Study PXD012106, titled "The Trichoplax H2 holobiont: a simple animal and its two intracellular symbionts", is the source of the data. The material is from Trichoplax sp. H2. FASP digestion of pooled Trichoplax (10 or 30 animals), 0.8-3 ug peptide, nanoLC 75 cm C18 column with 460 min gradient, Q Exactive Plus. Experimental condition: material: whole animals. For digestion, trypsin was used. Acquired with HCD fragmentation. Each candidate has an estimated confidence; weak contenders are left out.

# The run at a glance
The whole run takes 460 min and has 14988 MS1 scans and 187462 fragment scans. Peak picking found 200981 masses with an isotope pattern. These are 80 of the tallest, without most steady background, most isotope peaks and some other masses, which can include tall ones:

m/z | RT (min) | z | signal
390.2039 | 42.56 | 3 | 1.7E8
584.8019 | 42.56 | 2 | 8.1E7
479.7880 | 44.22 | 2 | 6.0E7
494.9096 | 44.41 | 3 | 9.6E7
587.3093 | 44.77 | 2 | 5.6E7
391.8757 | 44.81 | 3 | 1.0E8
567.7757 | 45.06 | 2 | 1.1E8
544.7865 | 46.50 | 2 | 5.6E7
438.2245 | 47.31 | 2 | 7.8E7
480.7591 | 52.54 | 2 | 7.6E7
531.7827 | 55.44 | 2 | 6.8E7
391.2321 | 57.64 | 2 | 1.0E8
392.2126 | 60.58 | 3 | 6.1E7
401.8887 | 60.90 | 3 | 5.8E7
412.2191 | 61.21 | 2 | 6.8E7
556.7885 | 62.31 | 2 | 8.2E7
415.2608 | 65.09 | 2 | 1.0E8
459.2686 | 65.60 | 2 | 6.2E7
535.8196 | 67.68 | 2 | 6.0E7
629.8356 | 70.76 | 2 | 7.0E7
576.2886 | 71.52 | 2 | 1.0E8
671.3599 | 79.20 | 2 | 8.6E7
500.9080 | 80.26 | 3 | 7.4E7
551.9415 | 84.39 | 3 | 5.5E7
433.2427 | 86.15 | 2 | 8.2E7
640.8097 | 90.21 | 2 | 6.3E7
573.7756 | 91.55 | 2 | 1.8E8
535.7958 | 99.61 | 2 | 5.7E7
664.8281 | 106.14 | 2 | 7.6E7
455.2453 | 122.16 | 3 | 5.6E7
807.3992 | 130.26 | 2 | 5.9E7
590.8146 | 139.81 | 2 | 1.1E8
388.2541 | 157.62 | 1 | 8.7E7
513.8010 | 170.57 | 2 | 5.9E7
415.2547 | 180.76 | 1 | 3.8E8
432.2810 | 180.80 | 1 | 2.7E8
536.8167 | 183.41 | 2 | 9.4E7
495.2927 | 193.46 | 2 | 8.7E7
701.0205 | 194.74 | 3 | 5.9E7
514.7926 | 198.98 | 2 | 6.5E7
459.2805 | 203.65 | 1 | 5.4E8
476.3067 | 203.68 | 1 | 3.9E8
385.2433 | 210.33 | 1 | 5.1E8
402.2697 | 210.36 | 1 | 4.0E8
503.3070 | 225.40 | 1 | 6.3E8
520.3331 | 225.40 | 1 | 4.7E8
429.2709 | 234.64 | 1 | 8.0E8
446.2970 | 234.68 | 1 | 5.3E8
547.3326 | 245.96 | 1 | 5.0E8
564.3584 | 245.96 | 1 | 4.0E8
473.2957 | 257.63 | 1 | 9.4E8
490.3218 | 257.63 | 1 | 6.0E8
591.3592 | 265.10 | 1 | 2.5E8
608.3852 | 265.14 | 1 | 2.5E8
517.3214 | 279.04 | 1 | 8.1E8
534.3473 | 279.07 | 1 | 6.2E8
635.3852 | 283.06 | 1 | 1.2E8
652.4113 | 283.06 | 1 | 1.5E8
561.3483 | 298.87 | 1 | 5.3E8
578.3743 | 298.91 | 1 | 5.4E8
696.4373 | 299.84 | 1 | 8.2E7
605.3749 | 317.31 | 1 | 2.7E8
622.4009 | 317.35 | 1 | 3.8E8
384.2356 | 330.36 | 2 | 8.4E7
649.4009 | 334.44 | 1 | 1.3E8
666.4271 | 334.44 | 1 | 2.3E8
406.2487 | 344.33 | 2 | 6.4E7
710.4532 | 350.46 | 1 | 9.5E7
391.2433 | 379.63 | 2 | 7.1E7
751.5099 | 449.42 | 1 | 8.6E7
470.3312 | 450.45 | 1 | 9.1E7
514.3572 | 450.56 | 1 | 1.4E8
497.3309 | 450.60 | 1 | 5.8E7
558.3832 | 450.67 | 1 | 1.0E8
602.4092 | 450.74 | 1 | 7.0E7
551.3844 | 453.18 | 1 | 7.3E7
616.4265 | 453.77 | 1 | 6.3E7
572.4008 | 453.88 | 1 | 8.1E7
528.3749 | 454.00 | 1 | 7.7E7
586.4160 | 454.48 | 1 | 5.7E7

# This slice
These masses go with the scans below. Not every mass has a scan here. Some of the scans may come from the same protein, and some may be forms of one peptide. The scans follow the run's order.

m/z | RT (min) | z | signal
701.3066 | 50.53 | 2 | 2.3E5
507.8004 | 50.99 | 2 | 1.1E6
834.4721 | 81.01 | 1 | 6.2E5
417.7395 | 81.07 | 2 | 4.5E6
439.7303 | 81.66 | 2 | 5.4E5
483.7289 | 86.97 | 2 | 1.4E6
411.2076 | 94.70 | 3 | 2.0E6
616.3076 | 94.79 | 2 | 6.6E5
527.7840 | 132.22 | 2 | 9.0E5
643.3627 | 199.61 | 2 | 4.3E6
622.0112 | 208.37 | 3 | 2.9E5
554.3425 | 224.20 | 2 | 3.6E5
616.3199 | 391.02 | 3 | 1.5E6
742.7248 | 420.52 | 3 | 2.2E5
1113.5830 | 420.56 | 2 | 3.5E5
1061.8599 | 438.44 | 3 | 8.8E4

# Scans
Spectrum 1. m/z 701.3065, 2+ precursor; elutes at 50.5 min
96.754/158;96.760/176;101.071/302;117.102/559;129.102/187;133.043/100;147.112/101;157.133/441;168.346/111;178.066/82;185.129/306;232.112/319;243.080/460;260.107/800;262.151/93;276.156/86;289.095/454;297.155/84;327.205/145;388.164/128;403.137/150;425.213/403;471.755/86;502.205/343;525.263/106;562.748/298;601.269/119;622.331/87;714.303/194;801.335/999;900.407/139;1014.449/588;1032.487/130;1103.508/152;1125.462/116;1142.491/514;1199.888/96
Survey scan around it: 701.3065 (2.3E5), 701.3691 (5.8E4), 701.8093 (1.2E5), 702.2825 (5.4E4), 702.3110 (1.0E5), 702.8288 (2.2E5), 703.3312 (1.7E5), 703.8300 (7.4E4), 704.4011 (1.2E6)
Candidates:
* VC(cam)QNVSSSDYSR | 99%
Protein: Importin subunit alpha (TRIADDRAFT_56678, B3RWA3, Trichoplax adhaerens)
Peak labels: 101.07 -> immonium Q | 133.04 -> immonium C(cam) | 232.11 -> a2 | 260.11 -> b2 | 262.15 -> y2 | 289.10 -> internal-C(cam)Q | 388.16 -> b3 | 403.14 -> internal-C(cam)QN | 425.21 -> y3 | 502.21 -> b4 | 562.75 -> y10-H2O++ | 601.27 -> b5 | 714.30 -> y6 | 801.34 -> y7 | 900.41 -> y8 | 1014.45 -> y9 | 1125.46 -> y10-NH3 | 1142.49 -> y10

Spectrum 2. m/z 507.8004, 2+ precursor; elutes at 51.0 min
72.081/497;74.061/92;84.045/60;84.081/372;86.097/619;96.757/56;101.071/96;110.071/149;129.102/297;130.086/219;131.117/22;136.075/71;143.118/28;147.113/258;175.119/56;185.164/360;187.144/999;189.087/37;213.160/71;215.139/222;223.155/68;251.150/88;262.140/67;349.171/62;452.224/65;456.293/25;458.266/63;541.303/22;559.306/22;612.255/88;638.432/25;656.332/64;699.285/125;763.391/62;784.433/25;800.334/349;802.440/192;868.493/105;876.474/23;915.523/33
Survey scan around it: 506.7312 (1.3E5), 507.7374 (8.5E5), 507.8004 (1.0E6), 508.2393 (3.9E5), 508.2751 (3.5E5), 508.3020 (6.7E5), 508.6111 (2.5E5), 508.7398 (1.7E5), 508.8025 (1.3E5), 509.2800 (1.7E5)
Candidates:
* VLSRPLSDK | 99%
Protein: Prohibitin (TRIADDRAFT_26843, B3RZC0, Trichoplax adhaerens)
Peak labels: 72.08 -> immonium V | 84.08 -> immonium K-NH3 | 86.10 -> immonium L/I | 129.10 -> y1-H2O | 130.09 -> y1-NH3 | 147.11 -> y1 | 185.16 -> a2 | 213.16 -> b2 | 262.14 -> y2 | 349.17 -> y3 | 456.29 -> b4 | 458.27 -> y8++ | 541.30 -> y5-H2O | 559.31 -> y5 | 784.43 -> y7-H2O | 802.44 -> y7 | 868.49 -> b8 | 915.52 -> y8

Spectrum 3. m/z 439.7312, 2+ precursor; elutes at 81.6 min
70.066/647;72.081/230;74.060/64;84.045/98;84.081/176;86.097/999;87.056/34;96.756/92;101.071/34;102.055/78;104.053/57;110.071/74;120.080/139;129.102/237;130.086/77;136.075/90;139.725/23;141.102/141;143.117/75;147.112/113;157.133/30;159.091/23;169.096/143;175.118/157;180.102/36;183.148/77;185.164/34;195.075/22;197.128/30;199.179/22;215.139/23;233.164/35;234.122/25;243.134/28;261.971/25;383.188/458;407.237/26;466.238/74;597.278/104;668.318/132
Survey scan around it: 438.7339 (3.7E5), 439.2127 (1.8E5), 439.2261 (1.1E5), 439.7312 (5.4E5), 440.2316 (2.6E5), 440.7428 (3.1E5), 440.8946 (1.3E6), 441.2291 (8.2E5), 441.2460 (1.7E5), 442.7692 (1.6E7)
Candidates:
* LPAMYQR | 85%
Protein: Prohibitin (TRIADDRAFT_26843, B3RZC0, Trichoplax adhaerens)
Peak labels: 70.07 -> immonium P | 84.05 -> immonium Q-NH3 | 86.10 -> immonium L/I | 101.07 -> immonium Q | 104.05 -> immonium M | 136.08 -> immonium Y | 141.10 -> internal-PA-CO | 169.10 -> internal-PA | 175.12 -> y1 | 183.15 -> a2 | 383.19 -> y6++ | 466.24 -> y3 | 597.28 -> y4 | 668.32 -> y5

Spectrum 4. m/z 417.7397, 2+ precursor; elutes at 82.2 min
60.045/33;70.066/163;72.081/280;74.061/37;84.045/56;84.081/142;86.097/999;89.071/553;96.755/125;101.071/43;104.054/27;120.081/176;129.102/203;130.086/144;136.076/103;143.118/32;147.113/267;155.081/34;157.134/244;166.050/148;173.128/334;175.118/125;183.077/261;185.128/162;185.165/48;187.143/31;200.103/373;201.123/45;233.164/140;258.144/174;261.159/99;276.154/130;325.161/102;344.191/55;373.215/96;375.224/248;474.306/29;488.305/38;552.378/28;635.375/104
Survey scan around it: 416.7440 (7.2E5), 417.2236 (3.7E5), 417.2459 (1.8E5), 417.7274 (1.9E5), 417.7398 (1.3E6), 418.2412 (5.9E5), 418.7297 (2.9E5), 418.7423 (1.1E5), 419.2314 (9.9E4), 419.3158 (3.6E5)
Candidates:
* AQFIVEK | 99%
Protein: Prohibitin (TRIADDRAFT_26843, B3RZC0, Trichoplax adhaerens)
Peak labels: 72.08 -> immonium V | 84.05 -> immonium E-H2O | 84.08 -> immonium K-NH3 | 86.10 -> immonium L/I | 101.07 -> immonium Q | 120.08 -> immonium F | 129.10 -> y1-H2O | 130.09 -> y1-NH3 | 147.11 -> y1 | 183.08 -> b2-NH3 | 200.10 -> b2 | 233.16 -> internal-FI-CO | 258.14 -> y2-H2O | 261.16 -> internal-FI | 276.15 -> y2 | 373.22 -> y6-H2O++ | 375.22 -> y3 | 488.31 -> y4 | 635.38 -> y5

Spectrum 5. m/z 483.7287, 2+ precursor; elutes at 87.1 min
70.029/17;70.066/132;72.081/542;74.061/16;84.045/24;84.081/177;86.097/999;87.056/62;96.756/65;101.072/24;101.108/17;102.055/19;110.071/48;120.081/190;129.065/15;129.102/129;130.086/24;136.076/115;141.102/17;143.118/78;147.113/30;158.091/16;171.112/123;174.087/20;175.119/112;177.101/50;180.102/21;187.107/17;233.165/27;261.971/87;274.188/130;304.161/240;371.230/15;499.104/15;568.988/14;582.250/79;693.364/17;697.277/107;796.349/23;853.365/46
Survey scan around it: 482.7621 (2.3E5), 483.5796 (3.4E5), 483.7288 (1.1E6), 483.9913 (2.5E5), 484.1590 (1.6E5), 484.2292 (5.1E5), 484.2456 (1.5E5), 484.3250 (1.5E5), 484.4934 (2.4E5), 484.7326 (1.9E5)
Candidates:
* LGVDYDER | 99%
Protein: Prohibitin (TRIADDRAFT_26843, B3RZC0, Trichoplax adhaerens)
Peak labels: 72.08 -> immonium V | 84.05 -> immonium E-H2O | 86.10 -> immonium L/I | 102.06 -> immonium E | 136.08 -> immonium Y | 143.12 -> a2 | 158.09 -> y1-NH3 | 171.11 -> b2 | 175.12 -> y1 | 304.16 -> y2 | 582.25 -> y4 | 697.28 -> y5 | 796.35 -> y6 | 853.37 -> y7

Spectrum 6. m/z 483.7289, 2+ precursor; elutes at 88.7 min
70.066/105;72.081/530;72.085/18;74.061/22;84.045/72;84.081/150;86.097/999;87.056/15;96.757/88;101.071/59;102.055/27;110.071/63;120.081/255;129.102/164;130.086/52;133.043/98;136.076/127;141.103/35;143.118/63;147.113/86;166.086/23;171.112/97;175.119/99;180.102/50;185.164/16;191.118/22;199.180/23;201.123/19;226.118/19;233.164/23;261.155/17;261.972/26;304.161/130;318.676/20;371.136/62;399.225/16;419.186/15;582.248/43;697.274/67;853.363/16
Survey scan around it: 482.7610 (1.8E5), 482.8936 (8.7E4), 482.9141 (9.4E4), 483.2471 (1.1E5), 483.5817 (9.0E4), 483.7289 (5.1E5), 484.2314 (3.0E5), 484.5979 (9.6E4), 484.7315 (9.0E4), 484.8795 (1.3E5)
Same precursor as scan 5, but 2 min later. The peaks in common include that scan's b2, y1, y2, y4, y5 and y7.
Candidates:
* LGVDYDER | 99%
Protein: Prohibitin (TRIADDRAFT_26843, B3RZC0, Trichoplax adhaerens)
Peak labels: 72.08 -> immonium V | 84.05 -> immonium E-H2O | 86.10 -> immonium L/I | 102.06 -> immonium E | 136.08 -> immonium Y | 143.12 -> a2 | 171.11 -> b2 | 175.12 -> y1 | 304.16 -> y2 | 419.19 -> y3 | 582.25 -> y4 | 697.27 -> y5 | 853.36 -> y7

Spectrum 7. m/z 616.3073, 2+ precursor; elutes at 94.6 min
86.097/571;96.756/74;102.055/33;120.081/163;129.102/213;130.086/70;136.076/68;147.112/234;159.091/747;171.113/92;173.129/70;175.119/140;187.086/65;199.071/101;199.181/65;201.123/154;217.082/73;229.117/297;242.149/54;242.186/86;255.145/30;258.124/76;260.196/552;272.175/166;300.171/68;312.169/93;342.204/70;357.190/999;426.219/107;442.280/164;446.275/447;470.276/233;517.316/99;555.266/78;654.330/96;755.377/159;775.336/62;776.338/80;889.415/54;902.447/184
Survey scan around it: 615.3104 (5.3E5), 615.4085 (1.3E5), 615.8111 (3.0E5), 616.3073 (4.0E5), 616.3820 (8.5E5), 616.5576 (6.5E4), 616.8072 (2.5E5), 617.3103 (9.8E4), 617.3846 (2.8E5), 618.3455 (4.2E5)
Candidates:
* ESIFTVEGGHR | 99%
Protein: Prohibitin (TRIADDRAFT_26843, B3RZC0, Trichoplax adhaerens)
Peak labels: 86.10 -> immonium L/I | 102.06 -> a1 | 120.08 -> immonium F | 175.12 -> y1 | 199.07 -> b2-H2O | 217.08 -> b2 | 426.22 -> y4 | 555.27 -> y5 | 654.33 -> y6 | 755.38 -> y7 | 902.45 -> y8

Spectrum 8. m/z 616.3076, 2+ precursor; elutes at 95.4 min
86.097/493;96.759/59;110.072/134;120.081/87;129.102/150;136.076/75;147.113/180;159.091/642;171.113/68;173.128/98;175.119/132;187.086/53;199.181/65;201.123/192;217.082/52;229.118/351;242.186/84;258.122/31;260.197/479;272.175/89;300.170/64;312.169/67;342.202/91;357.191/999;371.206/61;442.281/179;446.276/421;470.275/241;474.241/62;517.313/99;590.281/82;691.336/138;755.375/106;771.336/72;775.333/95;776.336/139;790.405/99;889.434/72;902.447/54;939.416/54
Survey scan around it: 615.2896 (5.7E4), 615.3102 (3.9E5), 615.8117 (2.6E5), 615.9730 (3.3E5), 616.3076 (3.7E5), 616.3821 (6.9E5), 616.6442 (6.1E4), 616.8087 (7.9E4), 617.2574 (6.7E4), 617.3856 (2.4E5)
The same precursor as scan 7. Shared peaks include that scan's b2, y1, y7 and y8.
Candidates:
* ESIFTVEGGHR | 90%
Protein: Prohibitin (TRIADDRAFT_26843, B3RZC0, Trichoplax adhaerens)
Peak labels: 86.10 -> immonium L/I | 110.07 -> immonium H | 120.08 -> immonium F | 175.12 -> y1 | 217.08 -> b2 | 755.38 -> y7 | 902.45 -> y8

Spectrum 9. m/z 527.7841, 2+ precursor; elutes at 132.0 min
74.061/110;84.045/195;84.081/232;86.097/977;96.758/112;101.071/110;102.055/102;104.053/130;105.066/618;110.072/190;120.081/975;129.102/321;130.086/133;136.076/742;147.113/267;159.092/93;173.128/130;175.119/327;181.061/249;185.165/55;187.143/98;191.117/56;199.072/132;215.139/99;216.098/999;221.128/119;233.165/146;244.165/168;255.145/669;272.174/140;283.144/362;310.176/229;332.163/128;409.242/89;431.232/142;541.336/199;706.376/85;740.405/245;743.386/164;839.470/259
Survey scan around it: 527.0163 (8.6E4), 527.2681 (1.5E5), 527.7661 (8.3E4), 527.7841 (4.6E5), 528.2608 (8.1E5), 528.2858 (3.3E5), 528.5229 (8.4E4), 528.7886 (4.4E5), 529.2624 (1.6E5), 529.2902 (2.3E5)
Candidates:
* SQVSMLVYK | 99%
Protein: Prohibitin (TRIADDRAFT_26843, B3RZC0, Trichoplax adhaerens)
Peak labels: 84.05 -> immonium Q-NH3 | 84.08 -> immonium K-NH3 | 86.10 -> immonium L/I | 101.07 -> immonium Q | 104.05 -> immonium M | 129.10 -> y1-H2O | 130.09 -> y1-NH3 | 136.08 -> immonium Y | 147.11 -> y1 | 199.07 -> b2-NH3 | 216.10 -> b2 | 310.18 -> y2 | 332.16 -> internal-SML | 409.24 -> y3 | 431.23 -> internal-VSML | 740.41 -> y6 | 839.47 -> y7

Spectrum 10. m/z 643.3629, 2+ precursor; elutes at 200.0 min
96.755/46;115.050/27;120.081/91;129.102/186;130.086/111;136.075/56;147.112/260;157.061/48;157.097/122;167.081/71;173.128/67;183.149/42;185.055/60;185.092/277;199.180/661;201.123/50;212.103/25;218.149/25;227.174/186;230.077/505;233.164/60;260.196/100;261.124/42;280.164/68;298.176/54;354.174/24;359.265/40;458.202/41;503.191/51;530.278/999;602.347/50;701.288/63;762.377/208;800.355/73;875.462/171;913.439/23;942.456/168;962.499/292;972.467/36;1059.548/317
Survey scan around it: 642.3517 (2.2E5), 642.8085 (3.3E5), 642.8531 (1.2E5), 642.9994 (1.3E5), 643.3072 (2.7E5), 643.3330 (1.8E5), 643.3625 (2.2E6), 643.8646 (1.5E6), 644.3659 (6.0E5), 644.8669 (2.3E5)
Candidates:
* ILPSIC(cam)NEVLK | 99%
Protein: Prohibitin (TRIADDRAFT_26843, B3RZC0, Trichoplax adhaerens)
Peak labels: 129.10 -> y1-H2O | 130.09 -> y1-NH3 | 147.11 -> y1 | 157.10 -> internal-PS-CO | 167.08 -> internal-PS-H2O | 173.13 -> internal-SI-CO | 185.09 -> internal-PS | 199.18 -> a2 | 201.12 -> internal-SI | 227.17 -> b2 | 260.20 -> y2 | 280.16 -> internal-LPS-H2O | 298.18 -> internal-LPS | 359.27 -> y3 | 458.20 -> internal-PSIC(cam) | 503.19 -> internal-C(cam)NEV | 530.28 -> y9++ | 602.35 -> y5 | 701.29 -> internal-PSIC(cam)NE | 762.38 -> y6 | 875.46 -> y7 | 962.50 -> y8 | 1059.55 -> y9

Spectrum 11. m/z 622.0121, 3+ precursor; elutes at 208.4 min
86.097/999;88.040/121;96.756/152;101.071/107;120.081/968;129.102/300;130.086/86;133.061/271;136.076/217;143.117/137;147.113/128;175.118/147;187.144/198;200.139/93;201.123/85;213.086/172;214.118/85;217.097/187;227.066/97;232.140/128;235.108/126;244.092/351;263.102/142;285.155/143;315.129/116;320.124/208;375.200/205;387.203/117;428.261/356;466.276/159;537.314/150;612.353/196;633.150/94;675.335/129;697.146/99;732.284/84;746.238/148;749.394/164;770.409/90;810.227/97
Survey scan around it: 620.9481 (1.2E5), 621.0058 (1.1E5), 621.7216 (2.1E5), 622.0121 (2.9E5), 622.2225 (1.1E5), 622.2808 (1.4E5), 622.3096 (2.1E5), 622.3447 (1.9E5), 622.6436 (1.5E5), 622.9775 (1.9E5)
Candidates:
* DQAVNLPPLKIPSDTQK | 85%
Protein: Protein PTHB1 (TRIADDRAFT_22294, B3RRG2, Trichoplax adhaerens)
Peak labels: 86.10 -> immonium L/I | 88.04 -> a1 | 101.07 -> immonium Q | 129.10 -> y1-H2O | 130.09 -> y1-NH3 | 147.11 -> y1 | 227.07 -> b2-NH3 | 244.09 -> b2 | 285.16 -> internal-AVN | 315.13 -> b3 | 612.35 -> y11++ | 675.34 -> y6 | 770.41 -> y7-H2O

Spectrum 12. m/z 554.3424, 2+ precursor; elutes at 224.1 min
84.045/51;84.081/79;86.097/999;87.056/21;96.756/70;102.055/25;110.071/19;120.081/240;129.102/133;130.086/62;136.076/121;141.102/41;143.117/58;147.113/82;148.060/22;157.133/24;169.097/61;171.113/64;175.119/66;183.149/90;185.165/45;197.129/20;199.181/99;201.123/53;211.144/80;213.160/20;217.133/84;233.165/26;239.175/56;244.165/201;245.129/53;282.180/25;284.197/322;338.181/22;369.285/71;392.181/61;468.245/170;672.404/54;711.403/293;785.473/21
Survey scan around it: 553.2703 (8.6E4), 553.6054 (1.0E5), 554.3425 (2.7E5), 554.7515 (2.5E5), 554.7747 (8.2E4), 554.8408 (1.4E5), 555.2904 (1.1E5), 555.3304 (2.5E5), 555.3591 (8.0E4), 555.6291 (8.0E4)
Candidates:
* LGLIPIAADPK | 98%
Protein: DNA-directed RNA polymerases I and III subunit RPAC1 (TRIADDRAFT_59063, B3S4F3, Trichoplax adhaerens)
Peak labels: 84.08 -> immonium K-NH3 | 86.10 -> immonium L/I | 129.10 -> y1-H2O | 130.09 -> y1-NH3 | 143.12 -> a2 | 147.11 -> y1 | 171.11 -> b2 | 183.15 -> internal-IP-CO | 211.14 -> internal-IP | 244.17 -> y2 | 282.18 -> internal-PIA | 284.20 -> b3 | 468.25 -> internal-PIAAD | 711.40 -> y7

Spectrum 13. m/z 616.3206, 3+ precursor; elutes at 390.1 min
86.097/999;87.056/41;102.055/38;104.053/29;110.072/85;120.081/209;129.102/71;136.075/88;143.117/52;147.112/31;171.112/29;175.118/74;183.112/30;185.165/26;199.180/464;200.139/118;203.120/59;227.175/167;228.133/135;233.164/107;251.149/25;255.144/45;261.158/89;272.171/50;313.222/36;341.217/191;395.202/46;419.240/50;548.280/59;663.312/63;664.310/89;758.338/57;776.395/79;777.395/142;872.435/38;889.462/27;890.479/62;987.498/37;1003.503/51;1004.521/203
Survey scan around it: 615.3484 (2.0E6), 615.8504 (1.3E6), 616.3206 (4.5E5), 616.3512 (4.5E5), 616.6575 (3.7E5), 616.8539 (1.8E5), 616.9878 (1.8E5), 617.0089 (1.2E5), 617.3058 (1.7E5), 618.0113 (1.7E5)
Candidates:
* IGGIQETIYNEGLHFR | 90%
Protein: Prohibitin (TRIADDRAFT_26843, B3RZC0, Trichoplax adhaerens)
Peak labels: 86.10 -> immonium L/I | 87.06 -> immonium N | 102.06 -> immonium E | 110.07 -> immonium H | 120.08 -> immonium F | 136.08 -> immonium Y | 143.12 -> a2 | 171.11 -> b2 | 175.12 -> y1 | 200.14 -> a3 | 228.13 -> b3 | 251.15 -> internal-LH | 313.22 -> a4 | 341.22 -> b4 | 872.44 -> y7
Probably co-isolated: LINLLDEFPR (2+, m/z 615.35): 227.18 -> b2 | 272.17 -> y2 | 419.24 -> y3 | 548.28 -> y4 | 663.31 -> y5 | 776.40 -> y6

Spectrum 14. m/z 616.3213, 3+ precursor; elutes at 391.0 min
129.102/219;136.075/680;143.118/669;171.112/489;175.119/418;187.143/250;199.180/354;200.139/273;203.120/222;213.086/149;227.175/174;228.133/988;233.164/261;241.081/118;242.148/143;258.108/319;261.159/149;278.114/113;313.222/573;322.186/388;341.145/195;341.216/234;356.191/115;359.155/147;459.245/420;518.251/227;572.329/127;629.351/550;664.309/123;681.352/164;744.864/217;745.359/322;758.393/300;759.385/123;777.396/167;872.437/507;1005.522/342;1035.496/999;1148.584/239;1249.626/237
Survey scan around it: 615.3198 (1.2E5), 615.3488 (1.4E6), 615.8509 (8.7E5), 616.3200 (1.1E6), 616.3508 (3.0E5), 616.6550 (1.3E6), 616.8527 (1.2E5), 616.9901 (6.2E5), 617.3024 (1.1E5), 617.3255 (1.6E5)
Same precursor as scan 13. Recurring here: that scan's b2, b3, b4, y1 and y7.
Candidates:
* IGGIQETIYNEGLHFR | 99%
Protein: Prohibitin (TRIADDRAFT_26843, B3RZC0, Trichoplax adhaerens)
Peak labels: 136.08 -> immonium Y | 143.12 -> a2 | 171.11 -> b2 | 175.12 -> y1 | 200.14 -> a3 | 228.13 -> b3 | 242.15 -> internal-IQ | 258.11 -> internal-QE | 278.11 -> internal-YN | 313.22 -> a4 | 322.19 -> y2 | 341.15 -> internal-QET-H2O | 341.22 -> b4 | 356.19 -> internal-GGIQ | 359.16 -> internal-QET | 459.25 -> y3 | 518.25 -> y8++ | 572.33 -> y4 | 629.35 -> y5 | 681.35 -> b7-H2O | 744.86 -> y12-H2O++ | 745.36 -> y12-NH3++ | 758.39 -> y6 | 872.44 -> y7 | 1035.50 -> y8 | 1148.58 -> y9 | 1249.63 -> y10

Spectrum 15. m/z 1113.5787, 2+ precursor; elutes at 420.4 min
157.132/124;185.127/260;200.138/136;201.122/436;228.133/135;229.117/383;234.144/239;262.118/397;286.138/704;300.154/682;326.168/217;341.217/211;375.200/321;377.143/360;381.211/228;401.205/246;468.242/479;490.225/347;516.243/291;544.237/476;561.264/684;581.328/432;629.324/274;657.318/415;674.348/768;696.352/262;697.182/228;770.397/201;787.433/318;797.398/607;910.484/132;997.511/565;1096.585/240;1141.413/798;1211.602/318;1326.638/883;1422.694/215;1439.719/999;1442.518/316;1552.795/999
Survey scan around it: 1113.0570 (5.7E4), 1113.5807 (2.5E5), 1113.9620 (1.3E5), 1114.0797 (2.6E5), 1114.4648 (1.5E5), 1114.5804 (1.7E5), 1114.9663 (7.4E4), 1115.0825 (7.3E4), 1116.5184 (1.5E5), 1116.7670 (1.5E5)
Candidates:
* ALDFNIILDDVSITDLSFSK | 99%
Protein: Prohibitin (TRIADDRAFT_26843, B3RZC0, Trichoplax adhaerens)
Peak labels: 157.13 -> a2 | 185.13 -> b2 | 200.14 -> internal-NI-CO | 201.12 -> internal-SI | 228.13 -> internal-NI | 229.12 -> internal-LD | 234.14 -> y2 | 262.12 -> internal-FN | 300.15 -> b3 | 341.22 -> internal-NII | 375.20 -> internal-FNI | 377.14 -> internal-DFN | 381.21 -> y3 | 468.24 -> y4 | 490.23 -> internal-LDFN | 544.24 -> b5-NH3 | 561.26 -> b5 | 581.33 -> y5 | 657.32 -> b6-NH3 | 674.35 -> b6 | 696.35 -> y6 | 770.40 -> b7-NH3 | 787.43 -> b7 | 797.40 -> y7 | 910.48 -> y8 | 997.51 -> y9 | 1096.59 -> y10 | 1211.60 -> y11 | 1326.64 -> y12 | 1422.69 -> y13-NH3 | 1439.72 -> y13 | 1552.80 -> y14

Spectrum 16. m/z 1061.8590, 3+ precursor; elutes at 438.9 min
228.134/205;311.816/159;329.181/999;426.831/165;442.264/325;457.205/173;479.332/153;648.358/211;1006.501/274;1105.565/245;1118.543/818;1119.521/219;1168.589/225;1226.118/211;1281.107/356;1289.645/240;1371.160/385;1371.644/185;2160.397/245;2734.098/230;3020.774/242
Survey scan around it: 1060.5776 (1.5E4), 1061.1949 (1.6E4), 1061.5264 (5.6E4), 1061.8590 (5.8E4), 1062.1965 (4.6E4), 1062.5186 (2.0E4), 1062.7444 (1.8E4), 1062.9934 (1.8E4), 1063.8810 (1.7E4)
Candidates: not identified

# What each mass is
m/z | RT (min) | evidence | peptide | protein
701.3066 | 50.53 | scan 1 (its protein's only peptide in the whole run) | VC(cam)QNVSSSDYSR | Importin subunit alpha (B3RWA3) (rests on one peptide)
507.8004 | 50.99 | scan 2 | VLSRPLSDK | Prohibitin (B3RZC0)
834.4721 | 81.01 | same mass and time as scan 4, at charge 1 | AQFIVEK | Prohibitin (B3RZC0)
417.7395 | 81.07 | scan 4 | AQFIVEK | Prohibitin (B3RZC0)
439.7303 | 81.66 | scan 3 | LPAMYQR | Prohibitin (B3RZC0)
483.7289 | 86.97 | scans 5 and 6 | LGVDYDER | Prohibitin (B3RZC0)
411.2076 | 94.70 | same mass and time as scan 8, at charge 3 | ESIFTVEGGHR | Prohibitin (B3RZC0)
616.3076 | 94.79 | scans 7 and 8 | ESIFTVEGGHR | Prohibitin (B3RZC0)
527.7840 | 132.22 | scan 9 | SQVSMLVYK | Prohibitin (B3RZC0)
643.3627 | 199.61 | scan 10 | ILPSIC(cam)NEVLK | Prohibitin (B3RZC0)
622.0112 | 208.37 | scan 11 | DQAVNLPPLKIPSDTQK | Protein PTHB1 (B3RRG2)
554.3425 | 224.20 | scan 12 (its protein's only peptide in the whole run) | LGLIPIAADPK | DNA-directed RNA polymerases I and III subunit RPAC1 (B3S4F3) (rests on one peptide)
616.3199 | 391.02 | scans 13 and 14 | IGGIQETIYNEGLHFR | Prohibitin (B3RZC0)
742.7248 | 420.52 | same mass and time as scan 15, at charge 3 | ALDFNIILDDVSITDLSFSK | Prohibitin (B3RZC0)
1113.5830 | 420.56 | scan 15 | ALDFNIILDDVSITDLSFSK | Prohibitin (B3RZC0)
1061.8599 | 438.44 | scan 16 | unassigned | -

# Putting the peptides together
- Scans 2, 3, 4, 5, 6, 7, 8, 9, 10, 13, 14 and 15: 9 peptides of Prohibitin (TRIADDRAFT_26843, B3RZC0, Trichoplax adhaerens). These scans cover residues 38-48, 55-70, 107-141, 157-165, 171-190 and 209-215 of its 296 residues.